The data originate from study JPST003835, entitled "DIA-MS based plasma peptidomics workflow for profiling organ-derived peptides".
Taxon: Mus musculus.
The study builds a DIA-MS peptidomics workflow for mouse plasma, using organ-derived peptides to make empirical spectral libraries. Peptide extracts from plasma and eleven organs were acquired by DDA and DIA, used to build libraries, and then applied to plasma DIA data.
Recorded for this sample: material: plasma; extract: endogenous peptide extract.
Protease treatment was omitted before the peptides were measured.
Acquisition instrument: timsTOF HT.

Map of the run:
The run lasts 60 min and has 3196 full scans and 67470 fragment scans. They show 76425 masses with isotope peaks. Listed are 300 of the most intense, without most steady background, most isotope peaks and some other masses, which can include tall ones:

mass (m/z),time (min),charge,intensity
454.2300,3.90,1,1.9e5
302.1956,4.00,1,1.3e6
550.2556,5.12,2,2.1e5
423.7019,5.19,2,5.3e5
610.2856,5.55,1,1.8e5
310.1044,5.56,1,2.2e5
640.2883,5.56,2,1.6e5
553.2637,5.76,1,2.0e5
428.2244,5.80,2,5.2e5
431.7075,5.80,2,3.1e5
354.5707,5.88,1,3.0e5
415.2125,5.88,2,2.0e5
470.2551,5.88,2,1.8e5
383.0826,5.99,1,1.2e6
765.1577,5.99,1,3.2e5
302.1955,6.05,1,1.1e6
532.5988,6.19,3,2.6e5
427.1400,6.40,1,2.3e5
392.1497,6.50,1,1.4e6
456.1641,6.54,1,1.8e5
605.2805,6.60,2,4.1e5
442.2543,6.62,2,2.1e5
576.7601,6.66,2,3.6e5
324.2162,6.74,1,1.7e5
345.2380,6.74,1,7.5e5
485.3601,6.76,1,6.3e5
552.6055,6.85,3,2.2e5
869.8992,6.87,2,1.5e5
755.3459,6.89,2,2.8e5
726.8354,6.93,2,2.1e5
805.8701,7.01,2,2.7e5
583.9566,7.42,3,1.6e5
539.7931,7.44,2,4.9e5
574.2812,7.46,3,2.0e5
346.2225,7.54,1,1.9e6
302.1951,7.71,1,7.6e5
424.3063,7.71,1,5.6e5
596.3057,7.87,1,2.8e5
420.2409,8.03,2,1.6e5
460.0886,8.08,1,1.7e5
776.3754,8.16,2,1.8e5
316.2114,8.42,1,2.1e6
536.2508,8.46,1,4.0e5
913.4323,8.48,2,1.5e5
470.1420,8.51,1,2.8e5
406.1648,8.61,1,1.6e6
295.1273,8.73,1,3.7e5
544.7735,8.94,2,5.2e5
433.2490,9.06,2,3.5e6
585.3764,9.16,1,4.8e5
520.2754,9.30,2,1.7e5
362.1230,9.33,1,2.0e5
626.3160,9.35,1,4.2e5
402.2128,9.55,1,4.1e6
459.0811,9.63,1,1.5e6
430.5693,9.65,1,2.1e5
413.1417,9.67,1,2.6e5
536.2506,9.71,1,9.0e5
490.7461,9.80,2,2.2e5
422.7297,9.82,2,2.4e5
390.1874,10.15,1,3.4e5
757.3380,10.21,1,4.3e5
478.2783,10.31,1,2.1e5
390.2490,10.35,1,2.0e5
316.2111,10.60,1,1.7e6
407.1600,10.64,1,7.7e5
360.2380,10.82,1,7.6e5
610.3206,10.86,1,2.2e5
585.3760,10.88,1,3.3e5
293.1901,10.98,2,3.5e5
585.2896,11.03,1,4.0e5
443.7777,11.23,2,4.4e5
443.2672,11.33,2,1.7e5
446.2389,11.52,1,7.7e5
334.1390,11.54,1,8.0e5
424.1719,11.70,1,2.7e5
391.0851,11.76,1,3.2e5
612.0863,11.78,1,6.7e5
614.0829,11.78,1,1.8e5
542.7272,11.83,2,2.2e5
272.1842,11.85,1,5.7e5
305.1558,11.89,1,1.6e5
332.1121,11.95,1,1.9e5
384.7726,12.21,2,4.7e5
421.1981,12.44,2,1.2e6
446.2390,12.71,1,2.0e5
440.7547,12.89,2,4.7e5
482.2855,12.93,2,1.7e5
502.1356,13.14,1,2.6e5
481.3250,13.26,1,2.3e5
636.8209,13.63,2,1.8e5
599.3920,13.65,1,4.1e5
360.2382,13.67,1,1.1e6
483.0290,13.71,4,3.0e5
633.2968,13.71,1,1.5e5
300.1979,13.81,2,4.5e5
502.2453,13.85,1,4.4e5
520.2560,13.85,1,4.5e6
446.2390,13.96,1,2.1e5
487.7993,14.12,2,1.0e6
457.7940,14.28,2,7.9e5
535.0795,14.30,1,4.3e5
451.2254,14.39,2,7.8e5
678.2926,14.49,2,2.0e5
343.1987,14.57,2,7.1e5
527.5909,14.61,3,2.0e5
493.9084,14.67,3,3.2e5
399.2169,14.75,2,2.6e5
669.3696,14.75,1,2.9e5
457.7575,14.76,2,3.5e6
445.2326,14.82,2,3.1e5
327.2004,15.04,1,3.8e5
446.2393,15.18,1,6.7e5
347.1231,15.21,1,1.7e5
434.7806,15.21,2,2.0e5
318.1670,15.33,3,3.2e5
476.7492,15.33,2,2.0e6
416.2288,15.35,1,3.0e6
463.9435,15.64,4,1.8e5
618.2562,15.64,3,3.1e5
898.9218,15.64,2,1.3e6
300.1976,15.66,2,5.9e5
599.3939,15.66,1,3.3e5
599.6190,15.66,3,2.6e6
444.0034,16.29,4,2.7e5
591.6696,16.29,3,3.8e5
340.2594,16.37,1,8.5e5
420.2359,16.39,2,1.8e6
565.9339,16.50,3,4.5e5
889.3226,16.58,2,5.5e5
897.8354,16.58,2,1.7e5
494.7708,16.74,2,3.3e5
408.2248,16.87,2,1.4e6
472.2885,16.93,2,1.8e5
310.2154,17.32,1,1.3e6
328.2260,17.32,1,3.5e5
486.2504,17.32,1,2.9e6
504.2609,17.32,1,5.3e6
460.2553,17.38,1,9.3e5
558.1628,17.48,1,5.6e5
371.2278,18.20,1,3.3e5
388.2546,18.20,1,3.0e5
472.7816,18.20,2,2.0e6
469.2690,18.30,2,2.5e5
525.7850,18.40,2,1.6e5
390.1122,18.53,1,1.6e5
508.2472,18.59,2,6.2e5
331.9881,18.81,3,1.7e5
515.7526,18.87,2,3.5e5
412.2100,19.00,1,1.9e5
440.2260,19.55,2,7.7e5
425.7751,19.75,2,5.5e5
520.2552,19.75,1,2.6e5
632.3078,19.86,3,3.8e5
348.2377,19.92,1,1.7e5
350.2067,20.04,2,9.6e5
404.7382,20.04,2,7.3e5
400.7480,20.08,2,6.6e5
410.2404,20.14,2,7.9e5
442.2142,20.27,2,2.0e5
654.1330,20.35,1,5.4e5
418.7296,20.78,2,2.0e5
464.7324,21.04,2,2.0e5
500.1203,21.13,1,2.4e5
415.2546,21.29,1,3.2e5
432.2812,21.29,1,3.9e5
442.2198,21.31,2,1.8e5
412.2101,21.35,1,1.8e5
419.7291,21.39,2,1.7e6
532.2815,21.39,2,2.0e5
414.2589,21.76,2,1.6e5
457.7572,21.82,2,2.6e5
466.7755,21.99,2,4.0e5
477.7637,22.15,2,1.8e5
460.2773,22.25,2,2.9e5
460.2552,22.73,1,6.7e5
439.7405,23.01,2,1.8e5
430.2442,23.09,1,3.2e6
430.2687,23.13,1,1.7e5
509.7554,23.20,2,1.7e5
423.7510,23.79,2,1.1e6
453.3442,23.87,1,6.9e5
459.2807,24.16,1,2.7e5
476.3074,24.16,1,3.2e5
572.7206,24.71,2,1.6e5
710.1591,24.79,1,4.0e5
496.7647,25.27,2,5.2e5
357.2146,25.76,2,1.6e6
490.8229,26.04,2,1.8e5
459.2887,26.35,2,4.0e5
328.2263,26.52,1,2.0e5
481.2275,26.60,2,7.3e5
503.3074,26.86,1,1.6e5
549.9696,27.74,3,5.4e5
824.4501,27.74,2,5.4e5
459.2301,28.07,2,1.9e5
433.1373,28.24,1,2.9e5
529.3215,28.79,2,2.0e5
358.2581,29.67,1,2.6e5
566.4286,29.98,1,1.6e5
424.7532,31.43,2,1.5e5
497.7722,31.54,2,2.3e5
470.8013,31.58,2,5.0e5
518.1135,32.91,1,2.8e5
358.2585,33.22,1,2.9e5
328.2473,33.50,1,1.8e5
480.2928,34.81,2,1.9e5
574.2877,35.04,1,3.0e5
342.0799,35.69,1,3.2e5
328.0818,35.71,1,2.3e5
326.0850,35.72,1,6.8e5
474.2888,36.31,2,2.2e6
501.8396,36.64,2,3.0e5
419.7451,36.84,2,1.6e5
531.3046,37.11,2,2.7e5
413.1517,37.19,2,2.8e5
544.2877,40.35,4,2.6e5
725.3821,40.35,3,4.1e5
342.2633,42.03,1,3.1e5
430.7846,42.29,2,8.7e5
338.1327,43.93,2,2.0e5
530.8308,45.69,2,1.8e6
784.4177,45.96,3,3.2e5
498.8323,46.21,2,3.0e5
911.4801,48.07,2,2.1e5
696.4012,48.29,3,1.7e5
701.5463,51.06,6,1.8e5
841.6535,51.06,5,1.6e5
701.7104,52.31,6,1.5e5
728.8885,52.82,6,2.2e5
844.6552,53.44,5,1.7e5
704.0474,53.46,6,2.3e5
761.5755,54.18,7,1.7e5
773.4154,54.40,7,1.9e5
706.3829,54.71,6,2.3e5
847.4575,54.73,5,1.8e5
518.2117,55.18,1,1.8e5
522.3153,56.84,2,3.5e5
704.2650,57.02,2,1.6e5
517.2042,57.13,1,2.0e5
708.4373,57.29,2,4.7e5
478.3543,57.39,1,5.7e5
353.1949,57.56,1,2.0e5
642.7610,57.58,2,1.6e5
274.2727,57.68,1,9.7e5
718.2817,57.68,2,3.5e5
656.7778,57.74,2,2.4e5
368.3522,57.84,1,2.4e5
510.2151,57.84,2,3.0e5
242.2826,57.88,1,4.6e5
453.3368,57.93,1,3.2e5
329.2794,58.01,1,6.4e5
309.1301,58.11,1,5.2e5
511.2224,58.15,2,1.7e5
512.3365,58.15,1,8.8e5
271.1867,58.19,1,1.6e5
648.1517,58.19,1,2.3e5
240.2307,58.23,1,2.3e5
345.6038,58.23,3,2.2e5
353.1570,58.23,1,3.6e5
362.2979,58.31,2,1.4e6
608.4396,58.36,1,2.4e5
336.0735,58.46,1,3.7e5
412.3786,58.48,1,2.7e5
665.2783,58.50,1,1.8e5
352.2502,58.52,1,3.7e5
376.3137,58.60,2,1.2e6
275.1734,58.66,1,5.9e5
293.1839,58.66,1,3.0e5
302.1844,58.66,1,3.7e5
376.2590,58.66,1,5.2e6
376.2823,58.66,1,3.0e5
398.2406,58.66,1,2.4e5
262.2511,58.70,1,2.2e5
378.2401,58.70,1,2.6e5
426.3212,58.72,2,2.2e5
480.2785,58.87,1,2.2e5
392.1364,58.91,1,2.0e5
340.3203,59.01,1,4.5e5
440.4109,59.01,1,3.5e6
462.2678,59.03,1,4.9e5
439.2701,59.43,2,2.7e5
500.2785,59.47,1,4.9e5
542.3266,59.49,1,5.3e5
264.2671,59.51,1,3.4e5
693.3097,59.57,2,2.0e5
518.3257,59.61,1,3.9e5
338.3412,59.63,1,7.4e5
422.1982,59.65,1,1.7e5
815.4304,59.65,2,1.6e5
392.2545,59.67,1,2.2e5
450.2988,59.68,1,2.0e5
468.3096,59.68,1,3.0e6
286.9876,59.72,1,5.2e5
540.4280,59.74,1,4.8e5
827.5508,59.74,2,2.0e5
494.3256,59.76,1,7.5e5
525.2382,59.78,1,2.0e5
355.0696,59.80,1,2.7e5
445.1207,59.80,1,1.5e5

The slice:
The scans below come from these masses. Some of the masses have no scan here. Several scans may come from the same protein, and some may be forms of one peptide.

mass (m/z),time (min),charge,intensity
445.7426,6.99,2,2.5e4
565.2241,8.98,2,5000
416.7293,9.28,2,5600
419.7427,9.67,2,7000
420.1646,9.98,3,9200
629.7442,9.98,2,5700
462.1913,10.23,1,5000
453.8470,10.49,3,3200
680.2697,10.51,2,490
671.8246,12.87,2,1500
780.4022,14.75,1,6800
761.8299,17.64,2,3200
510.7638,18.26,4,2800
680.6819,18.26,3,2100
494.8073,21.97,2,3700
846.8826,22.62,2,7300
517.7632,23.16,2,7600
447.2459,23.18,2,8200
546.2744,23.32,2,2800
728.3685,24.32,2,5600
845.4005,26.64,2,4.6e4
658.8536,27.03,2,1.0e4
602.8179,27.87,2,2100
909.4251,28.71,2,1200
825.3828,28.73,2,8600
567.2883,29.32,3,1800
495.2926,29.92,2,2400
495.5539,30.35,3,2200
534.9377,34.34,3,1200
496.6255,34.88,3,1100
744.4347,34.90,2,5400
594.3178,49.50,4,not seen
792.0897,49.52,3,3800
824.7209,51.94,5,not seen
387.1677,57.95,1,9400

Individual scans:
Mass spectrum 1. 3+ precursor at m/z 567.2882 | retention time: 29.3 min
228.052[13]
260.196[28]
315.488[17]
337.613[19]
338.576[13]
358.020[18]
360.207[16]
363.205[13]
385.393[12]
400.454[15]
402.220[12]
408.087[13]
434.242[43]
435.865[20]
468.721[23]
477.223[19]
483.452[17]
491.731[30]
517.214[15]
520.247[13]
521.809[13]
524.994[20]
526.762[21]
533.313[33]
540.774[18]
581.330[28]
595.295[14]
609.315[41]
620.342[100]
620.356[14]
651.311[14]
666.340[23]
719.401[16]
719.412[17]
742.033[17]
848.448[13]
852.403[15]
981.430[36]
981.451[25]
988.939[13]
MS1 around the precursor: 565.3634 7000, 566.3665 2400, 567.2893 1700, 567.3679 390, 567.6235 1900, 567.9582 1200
Best hit: LMHNLGGEEVSVACKL
Estimated probability: 99%
Alternative assignments: n/a
Fragment ions: 260.196 y2, 360.207 y7++, 363.205 y3, 434.242 y4, 533.313 y5, 609.315 b5, 620.342 y6, 651.311 y13-NH3++, 666.340 b6, 719.412 y7, 848.448 y8, 852.403 b8, 981.451 b9

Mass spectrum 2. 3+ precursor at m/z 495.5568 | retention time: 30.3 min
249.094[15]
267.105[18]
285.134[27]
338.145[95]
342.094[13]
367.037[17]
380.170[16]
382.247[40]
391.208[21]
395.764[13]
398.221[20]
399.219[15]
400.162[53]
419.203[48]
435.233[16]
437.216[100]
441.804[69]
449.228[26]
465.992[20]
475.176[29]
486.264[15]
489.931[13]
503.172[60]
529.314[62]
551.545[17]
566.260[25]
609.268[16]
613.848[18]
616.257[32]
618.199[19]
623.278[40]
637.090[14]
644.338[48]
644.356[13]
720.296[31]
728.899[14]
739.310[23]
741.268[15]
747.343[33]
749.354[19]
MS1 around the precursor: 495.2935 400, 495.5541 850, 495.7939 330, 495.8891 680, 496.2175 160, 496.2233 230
Best hit: EHAVEGDCDFHIL
Estimated probability: 99%
Alternative assignments: n/a
Fragment ions: 249.094 b2-H2O, 267.105 b2, 285.134 internal FH, 338.145 b3, 382.247 y3, 398.221 internal FHI, 400.162 internal DFH, 419.203 b4-H2O, 437.216 b4, 503.172 internal CDFH, 529.314 y4, 566.260 b5, 623.278 b6, 644.338 y5, 720.296 b7-H2O, 747.343 y6

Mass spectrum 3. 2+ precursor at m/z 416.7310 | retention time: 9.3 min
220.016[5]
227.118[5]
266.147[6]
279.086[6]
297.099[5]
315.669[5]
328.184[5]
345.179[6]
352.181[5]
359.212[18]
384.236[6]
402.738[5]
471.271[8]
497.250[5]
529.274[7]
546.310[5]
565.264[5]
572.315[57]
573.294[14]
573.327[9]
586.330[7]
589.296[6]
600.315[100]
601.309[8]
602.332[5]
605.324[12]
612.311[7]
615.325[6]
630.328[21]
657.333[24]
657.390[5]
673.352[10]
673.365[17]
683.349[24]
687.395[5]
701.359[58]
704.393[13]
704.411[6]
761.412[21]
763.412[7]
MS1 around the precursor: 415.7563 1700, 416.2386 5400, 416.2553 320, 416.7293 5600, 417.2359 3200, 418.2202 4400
Best hit: AGVRSETI
Estimated probability: 98%
Alternative assignments: n/a
Fragment ions: 384.236 b4, 471.271 b5, 572.315 a6, 600.315 b6, 605.324 y5, 673.365 a7, 683.349 b7-H2O, 701.359 b7, 704.393 y6, 761.412 y7

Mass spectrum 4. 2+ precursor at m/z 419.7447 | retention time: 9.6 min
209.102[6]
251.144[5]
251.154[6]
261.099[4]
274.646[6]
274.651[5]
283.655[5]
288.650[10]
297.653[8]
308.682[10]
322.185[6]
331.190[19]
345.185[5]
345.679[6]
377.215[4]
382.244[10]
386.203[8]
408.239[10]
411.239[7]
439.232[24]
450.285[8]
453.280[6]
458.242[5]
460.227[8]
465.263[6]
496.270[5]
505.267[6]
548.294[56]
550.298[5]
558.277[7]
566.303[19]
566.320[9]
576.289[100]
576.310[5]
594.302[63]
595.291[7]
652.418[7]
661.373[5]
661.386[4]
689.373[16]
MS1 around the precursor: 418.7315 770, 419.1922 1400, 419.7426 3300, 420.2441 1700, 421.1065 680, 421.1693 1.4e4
Best hit: EGAKAHIL
Estimated probability: 99%
Alternative assignments: n/a
Fragment ions: 209.102 internal AH, 288.650 b6-H2O++, 297.653 b6++, 322.185 internal AHI, 345.185 b7-H2O++, 345.679 b7-NH3++, 382.244 y3, 386.203 b4, 439.232 b5-H2O, 450.285 internal KAHI, 453.280 y4, 566.303 a6, 576.289 b6-H2O, 594.302 b6, 652.418 y6, 689.373 b7-H2O

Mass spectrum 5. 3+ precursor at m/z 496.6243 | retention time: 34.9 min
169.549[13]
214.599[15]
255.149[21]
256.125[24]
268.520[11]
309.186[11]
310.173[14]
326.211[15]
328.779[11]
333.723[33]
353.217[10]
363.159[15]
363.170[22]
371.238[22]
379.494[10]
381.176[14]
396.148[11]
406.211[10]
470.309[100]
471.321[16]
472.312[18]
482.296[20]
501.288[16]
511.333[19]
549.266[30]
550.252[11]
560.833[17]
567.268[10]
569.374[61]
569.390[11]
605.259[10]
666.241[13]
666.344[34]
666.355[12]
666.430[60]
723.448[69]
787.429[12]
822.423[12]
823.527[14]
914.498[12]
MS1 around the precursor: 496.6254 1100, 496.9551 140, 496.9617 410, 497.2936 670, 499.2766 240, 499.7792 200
Best hit: DPPASVVVGPVVVPR
Estimated probability: 99%
Alternative assignments: n/a
Fragment ions: 255.149 y2-NH3, 333.723 y6++, 353.217 internal VVGP, 363.170 b4-H2O, 371.238 y3, 381.176 b4, 470.309 y4, 549.266 b6-H2O, 567.268 b6, 569.374 y5, 666.344 b7, 666.430 y6, 723.448 y7, 822.423 b9

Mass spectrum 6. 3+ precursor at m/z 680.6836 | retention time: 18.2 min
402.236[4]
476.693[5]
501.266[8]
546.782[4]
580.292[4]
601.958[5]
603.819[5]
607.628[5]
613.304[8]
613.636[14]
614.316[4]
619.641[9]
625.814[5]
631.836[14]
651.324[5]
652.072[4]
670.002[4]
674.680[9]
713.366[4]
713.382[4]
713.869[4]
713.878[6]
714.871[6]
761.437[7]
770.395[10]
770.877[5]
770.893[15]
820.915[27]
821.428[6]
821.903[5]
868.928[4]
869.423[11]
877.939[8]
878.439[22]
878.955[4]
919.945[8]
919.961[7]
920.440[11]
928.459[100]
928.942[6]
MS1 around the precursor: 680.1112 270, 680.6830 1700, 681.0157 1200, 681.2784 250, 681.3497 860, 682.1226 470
Best hit: AITNTNYGICLDSRRSKQ
Estimated probability: 90%
Alternative assignments: n/a
Fragment ions: 501.266 b5, 546.782 y9++, 631.836 y11++, 674.680 parent-H2O+++, 713.366 y12++, 713.869 y12++ 13C, 761.437 y6, 770.395 y13++, 770.893 y13++ 13C, 820.915 y14++, 868.928 y15-H2O++, 869.423 y15-NH3++, 877.939 y15++, 919.945 y16-NH3++, 920.440 y16-NH3++ 13C, 928.459 y16++

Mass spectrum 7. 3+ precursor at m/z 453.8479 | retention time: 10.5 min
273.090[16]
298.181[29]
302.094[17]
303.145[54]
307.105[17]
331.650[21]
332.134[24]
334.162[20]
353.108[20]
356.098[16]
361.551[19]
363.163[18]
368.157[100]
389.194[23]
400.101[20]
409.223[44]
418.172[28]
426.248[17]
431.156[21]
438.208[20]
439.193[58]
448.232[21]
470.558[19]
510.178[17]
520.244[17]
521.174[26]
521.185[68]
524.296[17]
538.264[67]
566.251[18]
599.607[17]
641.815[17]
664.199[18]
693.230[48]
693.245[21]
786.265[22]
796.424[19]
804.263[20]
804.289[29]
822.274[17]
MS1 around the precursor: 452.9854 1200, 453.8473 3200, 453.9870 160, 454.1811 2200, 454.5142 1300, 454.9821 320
Best hit: TEHAVEGDCDFH
Estimated probability: 99%
Alternative assignments: n/a
Fragment ions: 303.145 y2, 334.162 b6++, 368.157 b3, 418.172 y3, 439.193 b4, 520.244 b5-H2O, 521.185 y4, 538.264 b5, 693.230 y6, 804.263 y7-H2O, 822.274 y7

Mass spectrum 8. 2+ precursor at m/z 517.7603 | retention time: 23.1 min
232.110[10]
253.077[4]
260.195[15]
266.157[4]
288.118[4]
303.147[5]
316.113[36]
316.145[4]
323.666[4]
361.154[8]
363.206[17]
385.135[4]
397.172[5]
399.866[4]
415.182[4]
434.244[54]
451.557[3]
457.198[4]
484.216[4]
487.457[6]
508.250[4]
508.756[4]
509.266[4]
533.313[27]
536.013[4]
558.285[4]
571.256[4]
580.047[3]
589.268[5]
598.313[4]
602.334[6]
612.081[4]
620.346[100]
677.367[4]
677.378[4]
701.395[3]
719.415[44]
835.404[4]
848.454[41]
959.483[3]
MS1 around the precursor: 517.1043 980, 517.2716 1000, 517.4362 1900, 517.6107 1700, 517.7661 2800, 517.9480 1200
Compared with scan 1, the neutral mass is about 665.34 Da lighter. The peaks in common include that scan's y2, y3, y4, y5, y6, y7 and y8. Shifted by that mass: scan 1's b9 to 316.113 (b3 here).
Best hit: GEEVSVACKL
Estimated probability: 99%
Alternative assignments: n/a
Fragment ions: 232.110 internal CK, 260.195 y2, 288.118 a3, 303.147 internal ACK, 316.113 b3, 361.154 internal SVAC, 363.206 y3, 397.172 b4-H2O, 415.182 b4, 434.244 y4, 508.756 parent-H2O++, 533.313 y5, 602.334 y6-H2O, 620.346 y6, 701.395 y7-H2O, 719.415 y7, 848.454 y8, 959.483 y9-H2O

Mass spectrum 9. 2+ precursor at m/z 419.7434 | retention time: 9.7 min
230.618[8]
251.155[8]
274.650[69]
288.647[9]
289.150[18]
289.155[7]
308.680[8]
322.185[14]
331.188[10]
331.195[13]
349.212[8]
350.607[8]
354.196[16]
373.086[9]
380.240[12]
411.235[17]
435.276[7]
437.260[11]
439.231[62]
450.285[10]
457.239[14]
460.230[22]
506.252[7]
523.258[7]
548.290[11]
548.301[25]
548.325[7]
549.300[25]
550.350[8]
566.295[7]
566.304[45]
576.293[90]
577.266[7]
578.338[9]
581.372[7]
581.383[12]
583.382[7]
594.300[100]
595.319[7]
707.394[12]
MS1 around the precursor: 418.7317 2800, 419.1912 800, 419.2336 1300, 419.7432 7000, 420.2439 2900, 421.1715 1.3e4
Best hit: EGAKAHIL
Estimated probability: 85%
Alternative assignments: QEKHAII - 15%
More than one sequence is compatible with the scan.
Fragment ions, assuming the first: 288.647 b6-H2O++, 322.185 internal AHI, 354.196 b7++, 411.235 parent-NH3++, 439.231 b5-H2O, 450.285 internal KAHI, 457.239 b5, 566.304 a6, 576.293 b6-H2O, 577.266 b6-NH3, 581.372 y5, 594.300 b6, 707.394 b7

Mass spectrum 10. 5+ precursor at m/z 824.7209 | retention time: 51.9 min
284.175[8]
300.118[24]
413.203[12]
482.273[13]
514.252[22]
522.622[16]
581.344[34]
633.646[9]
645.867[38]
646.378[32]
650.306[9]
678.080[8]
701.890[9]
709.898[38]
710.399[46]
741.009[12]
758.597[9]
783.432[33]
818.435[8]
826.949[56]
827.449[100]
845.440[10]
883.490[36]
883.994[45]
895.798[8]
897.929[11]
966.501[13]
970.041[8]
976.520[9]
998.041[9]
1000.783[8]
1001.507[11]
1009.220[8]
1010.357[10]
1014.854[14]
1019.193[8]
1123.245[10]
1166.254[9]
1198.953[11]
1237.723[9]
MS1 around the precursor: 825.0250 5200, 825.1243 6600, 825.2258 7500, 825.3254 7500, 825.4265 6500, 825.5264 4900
Best hit: no reliable match

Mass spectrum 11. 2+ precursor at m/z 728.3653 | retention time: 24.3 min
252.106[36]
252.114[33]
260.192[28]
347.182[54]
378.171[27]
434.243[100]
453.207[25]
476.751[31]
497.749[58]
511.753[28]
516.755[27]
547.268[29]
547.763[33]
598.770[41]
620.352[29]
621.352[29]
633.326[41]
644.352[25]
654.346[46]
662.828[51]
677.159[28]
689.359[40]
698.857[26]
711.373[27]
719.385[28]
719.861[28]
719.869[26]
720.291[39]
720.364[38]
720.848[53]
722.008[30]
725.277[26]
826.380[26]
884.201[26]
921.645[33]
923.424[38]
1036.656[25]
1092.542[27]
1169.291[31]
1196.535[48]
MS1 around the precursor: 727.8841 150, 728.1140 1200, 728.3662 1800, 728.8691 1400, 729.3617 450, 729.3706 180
Against scan 1, the neutral mass is about 244.13 Da lighter. The peaks in common include scan 1's y2, y4 and y6.
Best hit: HNLGGEEVSVACKL
Estimated probability: 99%
Alternative assignments: n/a
Fragment ions: 252.106 b2, 260.192 y2, 347.182 b3-H2O, 434.243 y4, 453.207 b9-H2O++, 511.753 b10++, 547.268 b11++, 598.770 b12++, 620.352 y6, 662.828 b13++, 719.861 parent-NH3++, 720.291 b7-NH3, 720.364 parent-NH3++ 13C, 923.424 b9, 1196.535 b12

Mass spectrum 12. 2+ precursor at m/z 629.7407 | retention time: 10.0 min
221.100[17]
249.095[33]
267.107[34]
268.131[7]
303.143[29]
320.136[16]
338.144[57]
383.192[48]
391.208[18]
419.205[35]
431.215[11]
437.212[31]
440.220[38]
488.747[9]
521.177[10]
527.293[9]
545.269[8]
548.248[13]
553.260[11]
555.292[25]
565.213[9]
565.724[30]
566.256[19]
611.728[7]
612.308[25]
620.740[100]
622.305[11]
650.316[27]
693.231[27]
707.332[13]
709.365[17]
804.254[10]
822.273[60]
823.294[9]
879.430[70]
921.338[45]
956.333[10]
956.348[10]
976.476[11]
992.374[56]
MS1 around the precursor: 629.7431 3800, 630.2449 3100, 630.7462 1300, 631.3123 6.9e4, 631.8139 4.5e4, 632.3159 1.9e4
Compared with scan 7, this peptide measures about 101.06 Da lighter. Shared peaks include that scan's y2, y4, y6 and y7. Moved by the same mass: that scan's b3 to 267.107 (b2 here), b4 to 338.144 (b3 here), b5 to 437.212 (b4 here).
Best hit: EHAVEGDCDFH
Estimated probability: 99%
Alternative assignments: n/a
Fragment ions: 249.095 b2-H2O, 267.107 b2, 303.143 y2, 320.136 b3-H2O, 338.144 b3, 419.205 b4-H2O, 437.212 b4, 521.177 y4, 548.248 b5-H2O, 565.213 y10++, 566.256 b5, 620.740 parent-H2O++, 693.231 y6, 804.254 y7-H2O, 822.273 y7, 823.294 b8-H2O, 921.338 y8, 956.348 b9, 992.374 y9

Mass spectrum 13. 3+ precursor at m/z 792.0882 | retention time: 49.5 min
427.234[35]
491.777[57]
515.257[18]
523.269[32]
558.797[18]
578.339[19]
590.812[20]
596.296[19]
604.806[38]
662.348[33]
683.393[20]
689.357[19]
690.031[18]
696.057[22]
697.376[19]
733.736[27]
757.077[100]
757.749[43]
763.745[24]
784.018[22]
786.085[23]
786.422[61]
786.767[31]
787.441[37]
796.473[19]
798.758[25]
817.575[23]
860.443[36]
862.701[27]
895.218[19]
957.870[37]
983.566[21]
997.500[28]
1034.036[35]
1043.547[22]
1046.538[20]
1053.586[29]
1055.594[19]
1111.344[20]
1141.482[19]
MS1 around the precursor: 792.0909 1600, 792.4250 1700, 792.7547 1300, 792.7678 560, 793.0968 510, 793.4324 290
Best hit: KPGVYTDVANYLAWIQKHIAS
Estimated probability: 90%
Alternative assignments: n/a
Fragment ions: 427.234 y4, 491.777 y8++, 523.269 b10++, 596.296 b11-NH3++, 604.806 b11++, 683.393 y6, 786.085 parent-H2O+++, 786.422 parent-NH3+++, 796.473 y7, 860.443 b8, 1034.036 b18-H2O++, 1046.538 y18++, 1053.586 y9

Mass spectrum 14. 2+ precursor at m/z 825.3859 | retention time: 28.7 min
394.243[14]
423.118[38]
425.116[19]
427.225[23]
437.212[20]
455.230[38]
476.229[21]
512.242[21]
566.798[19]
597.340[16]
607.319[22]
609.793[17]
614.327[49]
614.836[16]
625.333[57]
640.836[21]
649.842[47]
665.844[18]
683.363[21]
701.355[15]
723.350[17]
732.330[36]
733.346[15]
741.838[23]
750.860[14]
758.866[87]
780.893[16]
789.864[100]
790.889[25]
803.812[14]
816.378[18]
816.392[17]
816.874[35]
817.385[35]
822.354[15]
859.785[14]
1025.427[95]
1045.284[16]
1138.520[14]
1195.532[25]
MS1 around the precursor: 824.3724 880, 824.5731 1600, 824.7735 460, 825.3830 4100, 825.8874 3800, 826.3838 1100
Best hit: APQGTGLGFRELACDD
Estimated probability: 99%
Alternative assignments: n/a
Fragment ions: 423.118 y4, 437.212 b5-H2O, 455.230 b5, 512.242 b6, 607.319 b7-H2O, 614.327 b12++, 625.333 b7, 640.836 b13-H2O++, 649.842 b13++, 701.355 b14++, 732.330 y14-H2O++, 758.866 b15++, 789.864 y15++, 816.378 parent-H2O++, 816.874 parent-NH3++, 1025.427 y9, 1138.520 y10, 1195.532 y11

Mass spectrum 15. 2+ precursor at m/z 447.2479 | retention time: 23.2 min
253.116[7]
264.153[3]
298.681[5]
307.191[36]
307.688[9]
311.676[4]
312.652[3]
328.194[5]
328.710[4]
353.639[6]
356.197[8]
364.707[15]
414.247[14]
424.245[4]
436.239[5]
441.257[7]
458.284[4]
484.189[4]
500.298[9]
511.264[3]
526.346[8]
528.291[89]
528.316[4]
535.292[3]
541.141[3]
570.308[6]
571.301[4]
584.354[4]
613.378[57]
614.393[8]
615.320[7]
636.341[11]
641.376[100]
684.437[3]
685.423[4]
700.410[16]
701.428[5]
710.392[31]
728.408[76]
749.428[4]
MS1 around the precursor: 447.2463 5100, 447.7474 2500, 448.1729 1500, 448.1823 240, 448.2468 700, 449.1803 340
Best hit: SGIRNISF
Estimated probability: 98%
Alternative assignments: n/a
Fragment ions: 253.116 y2, 356.197 b7-NH3++, 364.707 b7++, 414.247 b4, 441.257 internal GIRN, 500.298 a5, 511.264 b5-NH3, 528.291 b5, 613.378 a6, 636.341 y5, 641.376 b6, 700.410 a7, 710.392 b7-H2O, 728.408 b7, 749.428 y6

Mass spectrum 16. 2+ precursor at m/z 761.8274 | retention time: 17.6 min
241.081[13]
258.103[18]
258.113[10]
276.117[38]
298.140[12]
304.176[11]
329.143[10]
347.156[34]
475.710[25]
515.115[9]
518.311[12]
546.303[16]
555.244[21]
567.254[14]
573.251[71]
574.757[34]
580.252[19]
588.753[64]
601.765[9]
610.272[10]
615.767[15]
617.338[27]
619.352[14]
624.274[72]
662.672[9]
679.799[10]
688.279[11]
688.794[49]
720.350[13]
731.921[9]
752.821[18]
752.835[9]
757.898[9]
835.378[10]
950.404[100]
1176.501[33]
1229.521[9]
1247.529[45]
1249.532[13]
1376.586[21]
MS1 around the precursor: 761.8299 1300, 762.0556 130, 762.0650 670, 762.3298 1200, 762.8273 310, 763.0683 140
Best hit: FRELACDDPEAEQ
Estimated probability: 99%
Alternative assignments: n/a
Fragment ions: 276.117 y2, 298.140 internal PEA, 304.176 b2, 329.143 y3-H2O, 347.156 y3, 475.710 b8++, 518.311 a4, 546.303 b4, 555.244 y5-H2O, 573.251 y5, 588.753 b10++, 617.338 b5, 624.274 b11++, 688.279 y6, 688.794 b12++, 720.350 b6, 752.821 parent-H2O++, 835.378 b7, 950.404 b8, 1176.501 b10, 1229.521 b11-H2O, 1247.529 b11, 1376.586 b12

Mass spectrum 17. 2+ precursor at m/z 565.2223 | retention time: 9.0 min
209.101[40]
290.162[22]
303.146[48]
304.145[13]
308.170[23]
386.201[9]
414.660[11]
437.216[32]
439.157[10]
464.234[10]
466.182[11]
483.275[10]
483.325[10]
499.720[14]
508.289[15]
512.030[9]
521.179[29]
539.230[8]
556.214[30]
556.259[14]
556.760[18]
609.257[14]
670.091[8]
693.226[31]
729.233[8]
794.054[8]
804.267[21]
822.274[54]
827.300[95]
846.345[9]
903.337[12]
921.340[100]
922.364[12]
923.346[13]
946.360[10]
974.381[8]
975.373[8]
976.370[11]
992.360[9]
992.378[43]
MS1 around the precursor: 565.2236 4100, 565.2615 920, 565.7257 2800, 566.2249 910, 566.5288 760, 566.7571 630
Relative to scan 12, this peptide measures about 129.04 Da lighter. The peaks in common include scan 12's y2, y4, y6, y7, y8 and y9. Shifted by that mass: that scan's b3 to 209.101 (b2 here), b4 to 308.170 (b3 here), b5 to 437.216 (b4 here), b9 to 827.300 (b8 here).
Best hit: HAVEGDCDFH
Estimated probability: 99%
Alternative assignments: n/a
Fragment ions: 209.101 b2, 290.162 b3-H2O, 303.146 y2, 308.170 b3, 437.216 b4, 521.179 y4, 556.214 parent-H2O++, 609.257 b6, 693.226 y6, 804.267 y7-H2O, 822.274 y7, 827.300 b8, 903.337 y8-H2O, 921.340 y8, 974.381 b9, 992.378 y9

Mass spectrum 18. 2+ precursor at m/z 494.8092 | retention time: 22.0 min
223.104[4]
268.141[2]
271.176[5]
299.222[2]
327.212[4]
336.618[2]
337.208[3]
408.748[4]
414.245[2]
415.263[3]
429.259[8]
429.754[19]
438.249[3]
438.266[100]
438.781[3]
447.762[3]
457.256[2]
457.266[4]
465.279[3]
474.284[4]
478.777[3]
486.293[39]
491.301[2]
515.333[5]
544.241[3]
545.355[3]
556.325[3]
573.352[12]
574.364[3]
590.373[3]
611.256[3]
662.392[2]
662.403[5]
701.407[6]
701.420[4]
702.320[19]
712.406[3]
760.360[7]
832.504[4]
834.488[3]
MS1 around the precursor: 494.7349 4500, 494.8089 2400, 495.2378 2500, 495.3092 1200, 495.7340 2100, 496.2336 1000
Best hit: RGLFVQRL
Estimated probability: 98%
Alternative assignments: n/a
Fragment ions: 271.176 y2-NH3, 299.222 a3, 327.212 b3, 429.259 b7++, 457.256 b4-NH3, 474.284 b4, 486.293 parent-NH3++, 515.333 y4, 545.355 a5, 556.325 b5-NH3, 573.352 b5, 662.403 y5, 701.407 b6, 832.504 y7

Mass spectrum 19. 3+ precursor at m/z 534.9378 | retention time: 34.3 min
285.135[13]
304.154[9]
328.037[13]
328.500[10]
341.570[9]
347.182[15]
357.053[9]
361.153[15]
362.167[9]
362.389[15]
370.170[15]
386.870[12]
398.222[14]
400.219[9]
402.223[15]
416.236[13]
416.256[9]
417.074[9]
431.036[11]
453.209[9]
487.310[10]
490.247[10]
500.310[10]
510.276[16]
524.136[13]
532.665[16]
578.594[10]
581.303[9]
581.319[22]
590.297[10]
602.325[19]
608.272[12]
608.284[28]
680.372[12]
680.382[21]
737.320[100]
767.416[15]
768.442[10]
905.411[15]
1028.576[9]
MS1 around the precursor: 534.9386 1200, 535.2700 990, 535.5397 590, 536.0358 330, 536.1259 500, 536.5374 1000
Best hit: HNLGGEEVSVACKLF
Estimated probability: 90%
Alternative assignments: n/a
Fragment ions: 347.182 b3-H2O, 361.153 internal SVAC, 416.236 internal ACKL, 453.209 b9-H2O++, 510.276 y4, 581.319 y5, 608.284 b6, 680.382 y6, 737.320 b7, 767.416 y7, 905.411 b9-H2O

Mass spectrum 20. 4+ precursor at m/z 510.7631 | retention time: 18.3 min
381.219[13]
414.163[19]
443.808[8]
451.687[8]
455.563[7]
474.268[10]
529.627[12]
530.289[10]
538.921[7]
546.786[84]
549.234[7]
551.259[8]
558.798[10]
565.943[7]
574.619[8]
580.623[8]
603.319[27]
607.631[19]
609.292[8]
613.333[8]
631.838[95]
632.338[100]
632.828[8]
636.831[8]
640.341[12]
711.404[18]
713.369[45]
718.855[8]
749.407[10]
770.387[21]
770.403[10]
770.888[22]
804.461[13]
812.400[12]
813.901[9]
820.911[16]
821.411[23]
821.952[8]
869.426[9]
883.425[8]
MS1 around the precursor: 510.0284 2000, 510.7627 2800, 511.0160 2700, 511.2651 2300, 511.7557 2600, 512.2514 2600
The same neutral mass as scan 6, in a different charge state and at about the same time. Shared peaks include scan 6's y9++, y11++, y12++, y13++ and y14++.
Best hit: AITNTNYGICLDSRRSKQ
Estimated probability: 90%
Alternative assignments: n/a
Fragment ions: 381.219 y6++, 546.786 y9++, 603.319 y10++, 631.838 y11++, 632.338 y11++ 13C, 713.369 y12++, 770.387 y13++, 770.888 y13++ 13C, 812.400 y14-NH3++, 820.911 y14++, 821.411 y14++ 13C, 869.426 y15-NH3++, 883.425 b16++

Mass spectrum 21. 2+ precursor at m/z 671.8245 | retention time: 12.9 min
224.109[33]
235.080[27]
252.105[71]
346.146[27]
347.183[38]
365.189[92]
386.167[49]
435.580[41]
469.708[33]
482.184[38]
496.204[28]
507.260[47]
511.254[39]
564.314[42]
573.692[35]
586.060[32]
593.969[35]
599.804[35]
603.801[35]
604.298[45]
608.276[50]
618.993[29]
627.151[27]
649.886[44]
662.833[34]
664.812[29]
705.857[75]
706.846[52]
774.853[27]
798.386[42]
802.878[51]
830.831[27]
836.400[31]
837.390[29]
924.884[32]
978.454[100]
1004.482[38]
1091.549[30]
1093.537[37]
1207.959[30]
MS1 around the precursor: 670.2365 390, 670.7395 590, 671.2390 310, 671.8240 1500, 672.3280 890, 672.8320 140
Best hit: HNLGGEEVSVACK
Estimated probability: 90%
Alternative assignments: n/a
Fragment ions: 235.080 b2-NH3, 252.105 b2, 347.183 b3-H2O, 365.189 b3, 507.260 y5, 608.276 b6, 836.400 b8, 978.454 y10, 1004.482 b10-H2O, 1091.549 y11, 1093.537 b11

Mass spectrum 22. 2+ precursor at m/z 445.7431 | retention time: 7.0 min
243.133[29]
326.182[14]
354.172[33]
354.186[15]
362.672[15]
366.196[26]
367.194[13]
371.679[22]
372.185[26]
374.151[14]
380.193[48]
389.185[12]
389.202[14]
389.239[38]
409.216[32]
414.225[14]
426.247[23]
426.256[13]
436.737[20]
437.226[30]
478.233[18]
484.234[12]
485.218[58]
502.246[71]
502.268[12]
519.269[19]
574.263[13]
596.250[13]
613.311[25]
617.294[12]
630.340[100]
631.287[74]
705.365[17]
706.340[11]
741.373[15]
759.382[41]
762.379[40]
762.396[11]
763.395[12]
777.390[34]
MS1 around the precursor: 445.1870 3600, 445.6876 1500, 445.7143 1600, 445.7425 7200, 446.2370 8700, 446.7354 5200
Best hit: KGANMKEI
Estimated probability: 95%
Alternative assignments: n/a
Fragment ions: 243.133 y2-H2O, 354.172 b4-NH3, 371.679 b7-NH3++, 374.151 internal GANM, 380.193 b7++, 389.185 internal MKE, 389.239 y3, 436.737 parent-H2O++, 437.226 parent-NH3++, 484.234 b5-H2O, 485.218 b5-NH3, 502.246 b5, 502.268 y4-H2O, 613.311 b6-NH3, 617.294 y5-NH3, 630.340 b6, 705.365 y6, 741.373 b7-H2O, 759.382 b7, 762.379 y7

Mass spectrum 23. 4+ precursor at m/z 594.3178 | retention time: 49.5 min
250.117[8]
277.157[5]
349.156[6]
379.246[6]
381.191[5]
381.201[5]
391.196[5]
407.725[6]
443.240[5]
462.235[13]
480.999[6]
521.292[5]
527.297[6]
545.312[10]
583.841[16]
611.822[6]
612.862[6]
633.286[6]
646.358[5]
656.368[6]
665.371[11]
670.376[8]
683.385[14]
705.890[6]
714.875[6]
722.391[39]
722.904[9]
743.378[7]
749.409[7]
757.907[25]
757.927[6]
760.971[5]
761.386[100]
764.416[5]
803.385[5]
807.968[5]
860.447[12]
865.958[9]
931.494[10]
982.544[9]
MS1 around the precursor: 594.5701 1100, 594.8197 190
Best hit: KPGVYTDVANYLAWIQKHIAS
Estimated probability: 99%
Alternative assignments: n/a
Fragment ions: 277.157 internal YL, 379.246 internal KHI, 381.191 b7++, 391.196 internal NYL, 462.235 internal ANYL, 527.297 y9++, 545.312 b5, 583.841 y10++, 633.286 internal PGVYTD, 646.358 b6, 656.368 y11-H2O++, 665.371 y11++, 683.385 y6, 722.391 y12++, 743.378 b7-H2O, 749.409 y13-NH3++, 757.907 y13++, 761.386 b7, 860.447 b8, 931.494 b9, 982.544 y8

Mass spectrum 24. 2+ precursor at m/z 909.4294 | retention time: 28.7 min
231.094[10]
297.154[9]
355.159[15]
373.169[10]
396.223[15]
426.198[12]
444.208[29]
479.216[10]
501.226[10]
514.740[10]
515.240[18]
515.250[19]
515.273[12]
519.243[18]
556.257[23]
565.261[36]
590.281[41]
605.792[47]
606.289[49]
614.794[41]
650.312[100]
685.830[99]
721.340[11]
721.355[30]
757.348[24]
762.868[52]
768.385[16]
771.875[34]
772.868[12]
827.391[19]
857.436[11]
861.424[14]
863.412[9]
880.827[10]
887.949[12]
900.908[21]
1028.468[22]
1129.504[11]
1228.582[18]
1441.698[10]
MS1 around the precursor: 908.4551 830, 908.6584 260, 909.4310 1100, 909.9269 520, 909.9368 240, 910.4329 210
Best hit: (ac)-SAEREAAEAATVAAATEAG
Estimated probability: 99%
Alternative assignments: n/a
Fragment ions: 479.216 b9++, 501.226 y6-H2O, 514.740 b10++, 519.243 y6, 556.257 b11-H2O++, 565.261 b11++, 590.281 y7, 605.792 b12-H2O++, 606.289 b12-NH3++, 614.794 b12++, 650.312 b13++, 685.830 b14++, 721.355 b15++, 757.348 b7, 762.868 b16-H2O++, 771.875 b16++, 827.391 b17-H2O++, 861.424 y10, 863.412 b18-NH3++, 900.908 parent-NH3++, 1028.468 b10, 1129.504 b11, 1228.582 b12, 1441.698 b15

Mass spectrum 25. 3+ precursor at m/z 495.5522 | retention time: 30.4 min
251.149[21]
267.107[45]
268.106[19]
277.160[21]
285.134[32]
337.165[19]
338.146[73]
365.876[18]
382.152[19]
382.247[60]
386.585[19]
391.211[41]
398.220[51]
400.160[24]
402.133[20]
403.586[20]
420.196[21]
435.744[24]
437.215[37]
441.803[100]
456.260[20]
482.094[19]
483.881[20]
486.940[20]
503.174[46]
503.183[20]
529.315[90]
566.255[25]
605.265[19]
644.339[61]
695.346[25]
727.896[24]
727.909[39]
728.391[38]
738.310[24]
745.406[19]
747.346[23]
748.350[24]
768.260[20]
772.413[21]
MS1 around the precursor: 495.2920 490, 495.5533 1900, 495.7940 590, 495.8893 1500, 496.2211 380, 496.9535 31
The same precursor as scan 2 and at about the same time. The peaks in common include scan 2's b2, b3, b4, b5, y3, y4, y5 and y6.
Best hit: EHAVEGDCDFHIL
Estimated probability: 99%
Alternative assignments: n/a
Fragment ions: 267.107 b2, 338.146 b3, 382.247 y3, 398.220 internal FHI, 400.160 internal DFH, 437.215 b4, 503.174 internal CDFH, 529.315 y4, 566.255 b5, 605.265 b6-H2O, 644.339 y5, 738.310 b7, 747.346 y6

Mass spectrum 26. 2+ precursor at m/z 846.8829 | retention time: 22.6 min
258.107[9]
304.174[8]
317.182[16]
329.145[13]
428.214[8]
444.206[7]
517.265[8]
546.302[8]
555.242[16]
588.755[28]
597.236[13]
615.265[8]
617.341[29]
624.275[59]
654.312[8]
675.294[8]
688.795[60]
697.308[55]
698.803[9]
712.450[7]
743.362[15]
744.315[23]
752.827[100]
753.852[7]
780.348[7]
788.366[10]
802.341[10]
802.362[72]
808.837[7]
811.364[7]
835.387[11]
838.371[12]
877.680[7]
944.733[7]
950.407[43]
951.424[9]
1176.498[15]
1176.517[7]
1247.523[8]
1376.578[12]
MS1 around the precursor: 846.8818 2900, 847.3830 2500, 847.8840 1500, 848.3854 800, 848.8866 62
Against scan 16, the neutral mass is about 170.11 Da heavier. Recurring here: that scan's b7, b8, b10, b10++, b11, b11++, b12 and b12++. Shifted by that mass: that scan's y3 to 517.265 (y5 here), y5 to 743.362 (y7 here).
Best hit: FRELACDDPEAEQVA
Estimated probability: 99%
Alternative assignments: n/a
Fragment ions: 304.174 b2, 317.182 y3, 329.145 internal AEQ, 428.214 y4-H2O, 517.265 y5, 546.302 b4, 555.242 internal PEAEQ, 588.755 b10++, 615.265 b11-H2O++, 617.341 b5, 624.275 b11++, 654.312 internal PEAEQV, 688.795 b12++, 743.362 y7, 744.315 b13-NH3++, 752.827 b13++, 802.362 b14++, 835.387 b7, 838.371 parent-NH3++, 950.407 b8, 1176.498 b10, 1247.523 b11, 1376.578 b12

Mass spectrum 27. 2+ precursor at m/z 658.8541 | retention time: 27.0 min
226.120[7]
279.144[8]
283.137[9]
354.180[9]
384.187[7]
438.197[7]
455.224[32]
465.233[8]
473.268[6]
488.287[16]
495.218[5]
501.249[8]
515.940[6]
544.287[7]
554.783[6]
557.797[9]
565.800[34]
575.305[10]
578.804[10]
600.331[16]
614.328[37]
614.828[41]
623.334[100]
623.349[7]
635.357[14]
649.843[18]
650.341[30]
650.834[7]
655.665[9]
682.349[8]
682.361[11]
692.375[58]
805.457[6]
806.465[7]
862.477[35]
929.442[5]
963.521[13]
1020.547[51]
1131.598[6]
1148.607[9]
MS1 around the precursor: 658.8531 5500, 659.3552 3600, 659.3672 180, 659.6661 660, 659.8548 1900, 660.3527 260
Compared with scan 14, this peptide measures about 333.06 Da lighter. Recurring here: that scan's b5 and b12++. Moved by the same mass, divided by the ion's charge: that scan's y9 to 692.375 (y6 here), y10 to 805.457 (y7 here), y11 to 862.477 (y8 here), y15++ to 623.334 (y12++ here).
Best hit: APQGTGLGFRELA
Estimated probability: 99%
Alternative assignments: n/a
Fragment ions: 226.120 internal PQ, 279.144 b3-H2O, 354.180 b4, 384.187 internal PQGT, 438.197 b5-NH3, 455.224 b5, 473.268 y9-H2O++, 488.287 y4, 495.218 b6-NH3, 557.797 b11++, 565.800 y11-H2O++, 614.328 b12++, 614.828 y12-NH3++, 623.334 y12++, 635.357 y5, 649.843 parent-H2O++, 650.341 parent-NH3++, 682.349 b8, 692.375 y6, 805.457 y7, 862.477 y8, 963.521 y9, 1020.547 y10, 1131.598 y11-NH3, 1148.607 y11

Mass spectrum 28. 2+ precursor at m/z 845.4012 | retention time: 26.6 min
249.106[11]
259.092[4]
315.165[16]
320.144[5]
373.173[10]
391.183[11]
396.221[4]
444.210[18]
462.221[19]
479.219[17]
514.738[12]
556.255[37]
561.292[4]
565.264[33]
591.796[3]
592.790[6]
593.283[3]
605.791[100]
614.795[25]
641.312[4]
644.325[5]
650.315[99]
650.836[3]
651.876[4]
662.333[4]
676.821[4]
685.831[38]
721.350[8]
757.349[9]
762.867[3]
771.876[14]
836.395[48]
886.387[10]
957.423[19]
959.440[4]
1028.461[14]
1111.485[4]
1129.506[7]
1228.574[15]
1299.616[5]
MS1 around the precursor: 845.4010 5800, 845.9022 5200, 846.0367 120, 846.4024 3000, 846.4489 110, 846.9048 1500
Compared with scan 24, this peptide measures about 128.06 Da lighter. The peaks in common include that scan's b11, b11++, b12, b12++, b13++, b14++, b15++ and b16++. Shifted by that mass: that scan's y6 to 391.183 (y4 here), y7 to 462.221 (y5 here).
Best hit: (ac)-SAEREAAEAATVAAATE
Estimated probability: 99%
Alternative assignments: n/a
Fragment ions: 249.106 y2, 315.165 internal AAAT, 320.144 y3, 373.173 y4-H2O, 391.183 y4, 444.210 y5-H2O, 462.221 y5, 479.219 b9++, 514.738 b10++, 556.255 b11-H2O++, 561.292 y6, 565.264 b11++, 605.791 b12-H2O++, 614.795 b12++, 641.312 b13-H2O++, 644.325 y7-H2O, 650.315 b13++, 662.333 y7, 676.821 b14-H2O++, 685.831 b14++, 721.350 b15++, 757.349 b7, 762.867 b16-H2O++, 771.876 b16++, 836.395 parent-H2O++, 886.387 b8, 957.423 b9, 1028.461 b10, 1111.485 b11-H2O, 1129.506 b11, 1228.574 b12, 1299.616 b13

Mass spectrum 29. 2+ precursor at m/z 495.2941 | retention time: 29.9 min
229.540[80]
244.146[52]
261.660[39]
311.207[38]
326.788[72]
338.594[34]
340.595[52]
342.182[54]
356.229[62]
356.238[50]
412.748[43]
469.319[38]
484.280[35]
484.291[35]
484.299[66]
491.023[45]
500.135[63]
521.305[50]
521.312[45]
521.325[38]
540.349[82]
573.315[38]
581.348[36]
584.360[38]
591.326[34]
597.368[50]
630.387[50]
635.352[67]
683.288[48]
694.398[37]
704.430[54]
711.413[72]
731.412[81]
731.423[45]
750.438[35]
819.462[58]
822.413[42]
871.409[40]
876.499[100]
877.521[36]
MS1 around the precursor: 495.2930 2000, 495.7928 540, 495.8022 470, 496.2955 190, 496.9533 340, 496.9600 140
Best hit: LGQGKINIF
Estimated probability: 50%
Alternative assignments: IGALNKINF - 35%
More than one sequence is compatible with the scan.
Fragment ions, assuming the first: 412.748 b8++, 484.291 b5, 597.368 b6, 694.398 b7-NH3, 711.413 b7, 819.462 y7, 876.499 y8

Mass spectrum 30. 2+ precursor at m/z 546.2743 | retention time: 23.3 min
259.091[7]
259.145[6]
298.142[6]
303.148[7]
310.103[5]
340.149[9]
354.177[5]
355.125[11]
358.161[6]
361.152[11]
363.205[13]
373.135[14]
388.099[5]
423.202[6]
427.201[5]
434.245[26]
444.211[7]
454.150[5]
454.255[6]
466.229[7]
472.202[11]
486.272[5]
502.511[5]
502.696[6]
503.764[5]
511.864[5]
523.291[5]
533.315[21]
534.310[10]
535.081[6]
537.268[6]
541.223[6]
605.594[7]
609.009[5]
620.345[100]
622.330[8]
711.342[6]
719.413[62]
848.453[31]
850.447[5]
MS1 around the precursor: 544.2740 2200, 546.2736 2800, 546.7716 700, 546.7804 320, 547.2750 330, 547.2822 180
Compared with scan 8, this peptide measures about 57.03 Da heavier. The peaks in common include scan 8's y3, y4, y5, y6, y7 and y8. Shifted by that mass: that scan's b3 to 373.135 (b4 here), b4 to 472.202 (b5 here).
Best hit: GGEEVSVACKL
Estimated probability: 99%
Alternative assignments: n/a
Fragment ions: 259.091 internal EE, 303.148 internal ACK, 340.149 internal EEV-H2O, 355.125 b4-H2O, 358.161 internal EEV, 361.152 internal SVAC, 363.205 y3, 373.135 b4, 434.245 y4, 444.211 a5, 472.202 b5, 533.315 y5, 537.268 parent-H2O++, 541.223 b6-H2O, 620.345 y6, 711.342 b8-H2O, 719.413 y7, 848.453 y8

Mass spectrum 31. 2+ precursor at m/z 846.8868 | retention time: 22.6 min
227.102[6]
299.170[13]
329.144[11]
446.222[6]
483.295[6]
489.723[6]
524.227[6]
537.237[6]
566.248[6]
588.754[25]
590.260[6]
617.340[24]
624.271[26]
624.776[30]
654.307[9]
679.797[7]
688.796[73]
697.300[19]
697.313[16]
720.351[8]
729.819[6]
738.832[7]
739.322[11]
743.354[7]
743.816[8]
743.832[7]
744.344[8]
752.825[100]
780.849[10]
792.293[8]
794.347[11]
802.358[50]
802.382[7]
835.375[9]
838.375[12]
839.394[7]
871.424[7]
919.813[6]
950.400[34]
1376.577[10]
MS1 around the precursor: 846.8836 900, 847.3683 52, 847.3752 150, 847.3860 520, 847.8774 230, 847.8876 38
The same precursor as scan 26 and at about the same time. The peaks in common include that scan's b8, b10++, b11++, b12, b12++, b13++, b14++ and y7.
Best hit: FRELACDDPEAEQVA
Estimated probability: 99%
Alternative assignments: n/a
Fragment ions: 227.102 internal PE, 299.170 y3-H2O, 329.144 internal AEQ, 446.222 y4, 524.227 b9++, 588.754 b10++, 617.340 b5, 624.271 b11++, 624.776 b11++ 13C, 654.307 internal PEAEQV, 679.797 b12-H2O++, 688.796 b12++, 720.351 b6, 743.354 y7, 743.816 b13-H2O++, 752.825 b13++, 802.358 b14++, 835.375 b7, 838.375 parent-NH3++, 950.400 b8, 1376.577 b12

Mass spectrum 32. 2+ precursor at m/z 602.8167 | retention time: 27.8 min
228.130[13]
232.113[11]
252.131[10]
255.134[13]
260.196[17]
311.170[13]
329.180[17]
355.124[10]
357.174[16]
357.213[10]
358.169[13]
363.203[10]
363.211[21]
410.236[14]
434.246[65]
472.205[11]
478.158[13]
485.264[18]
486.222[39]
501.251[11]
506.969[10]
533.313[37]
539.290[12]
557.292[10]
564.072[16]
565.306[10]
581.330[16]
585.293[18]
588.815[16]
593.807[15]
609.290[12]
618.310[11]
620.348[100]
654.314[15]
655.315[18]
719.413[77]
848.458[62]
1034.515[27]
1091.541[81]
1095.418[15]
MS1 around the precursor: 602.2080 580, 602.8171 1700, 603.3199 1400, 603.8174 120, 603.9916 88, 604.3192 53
Against scan 30, this peptide measures about 113.08 Da heavier. The peaks in common include scan 30's y3, y4, y5, y6, y7 and y8. Shifted by that mass: scan 30's b4 to 486.222 (b5 here), b5 to 585.293 (b6 here).
Best hit: LGGEEVSVACKL
Estimated probability: 99%
Alternative assignments: n/a
Fragment ions: 228.130 b3, 232.113 internal CK, 260.196 y2, 329.180 a4, 357.174 b4, 357.213 internal VSVA, 363.203 y3, 434.246 y4, 486.222 b5, 533.313 y5, 557.292 a6, 585.293 b6, 593.807 parent-H2O++, 620.348 y6, 654.314 b7-H2O, 719.413 y7, 848.458 y8, 1034.515 y10, 1091.541 y11

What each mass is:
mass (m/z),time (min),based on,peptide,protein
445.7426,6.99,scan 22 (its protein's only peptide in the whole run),KGANMKEI,Rbm28 (rests on one peptide)
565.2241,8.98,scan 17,HAVEGDCDFH,Ahsg
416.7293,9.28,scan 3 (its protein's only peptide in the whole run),AGVRSETI,Mocs2 (rests on one peptide)
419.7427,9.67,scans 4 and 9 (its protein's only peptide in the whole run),EGAKAHIL,Nlk (rests on one peptide)
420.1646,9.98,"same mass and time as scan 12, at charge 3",EHAVEGDCDFH,Ahsg
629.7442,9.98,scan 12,EHAVEGDCDFH,Ahsg
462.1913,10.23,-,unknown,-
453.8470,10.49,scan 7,TEHAVEGDCDFH,Ahsg
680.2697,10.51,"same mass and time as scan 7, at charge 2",TEHAVEGDCDFH,Ahsg
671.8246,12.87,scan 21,HNLGGEEVSVACK,Ahsg
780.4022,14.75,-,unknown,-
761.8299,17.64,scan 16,FRELACDDPEAEQ,Ahsg
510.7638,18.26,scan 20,AITNTNYGICLDSRRSKQ,Clps
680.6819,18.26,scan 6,AITNTNYGICLDSRRSKQ,Clps
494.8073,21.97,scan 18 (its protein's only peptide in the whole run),RGLFVQRL,Irf9 (rests on one peptide)
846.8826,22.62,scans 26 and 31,FRELACDDPEAEQVA,Ahsg
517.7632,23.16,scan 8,GEEVSVACKL,Ahsg
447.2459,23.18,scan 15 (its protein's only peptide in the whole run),SGIRNISF,Adam10 (rests on one peptide)
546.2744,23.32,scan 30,GGEEVSVACKL,Ahsg
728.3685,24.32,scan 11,HNLGGEEVSVACKL,Ahsg
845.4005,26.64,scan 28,(ac)-SAEREAAEAATVAAATE,Vat1
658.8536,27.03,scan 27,APQGTGLGFRELA,Ahsg
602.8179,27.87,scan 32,LGGEEVSVACKL,Ahsg
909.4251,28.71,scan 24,(ac)-SAEREAAEAATVAAATEAG,Vat1
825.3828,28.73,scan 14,APQGTGLGFRELACDD,Ahsg
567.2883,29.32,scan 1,LMHNLGGEEVSVACKL,Ahsg
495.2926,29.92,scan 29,LGQGKINIF (uncertain),-
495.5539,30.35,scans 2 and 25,EHAVEGDCDFHIL,Ahsg
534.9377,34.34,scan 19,HNLGGEEVSVACKLF,Ahsg
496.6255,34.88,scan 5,DPPASVVVGPVVVPR,Ahsg
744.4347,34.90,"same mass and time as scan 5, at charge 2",DPPASVVVGPVVVPR,Ahsg
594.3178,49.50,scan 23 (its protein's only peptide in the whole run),KPGVYTDVANYLAWIQKHIAS,F12 (rests on one peptide)
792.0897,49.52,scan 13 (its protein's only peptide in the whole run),KPGVYTDVANYLAWIQKHIAS,F12 (rests on one peptide)
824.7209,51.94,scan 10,unknown,-
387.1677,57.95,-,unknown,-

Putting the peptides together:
- Scans 1, 2, 5, 7, 8, 11, 12, 14, 16, 17, 19, 21, 25, 26, 27, 30, 31 and 32: 16 peptides of Alpha-2-HS-glycoprotein (Ahsg, P29699). These scans cover residues 19-41, 106-119, 234-250 and 275-289 of its 345 residues.
- Scans 24 and 28: 2 peptides of Synaptic vesicle membrane protein VAT-1 homolog (Vat1, Q62465). These scans cover residues 2-20 of its 406 residues.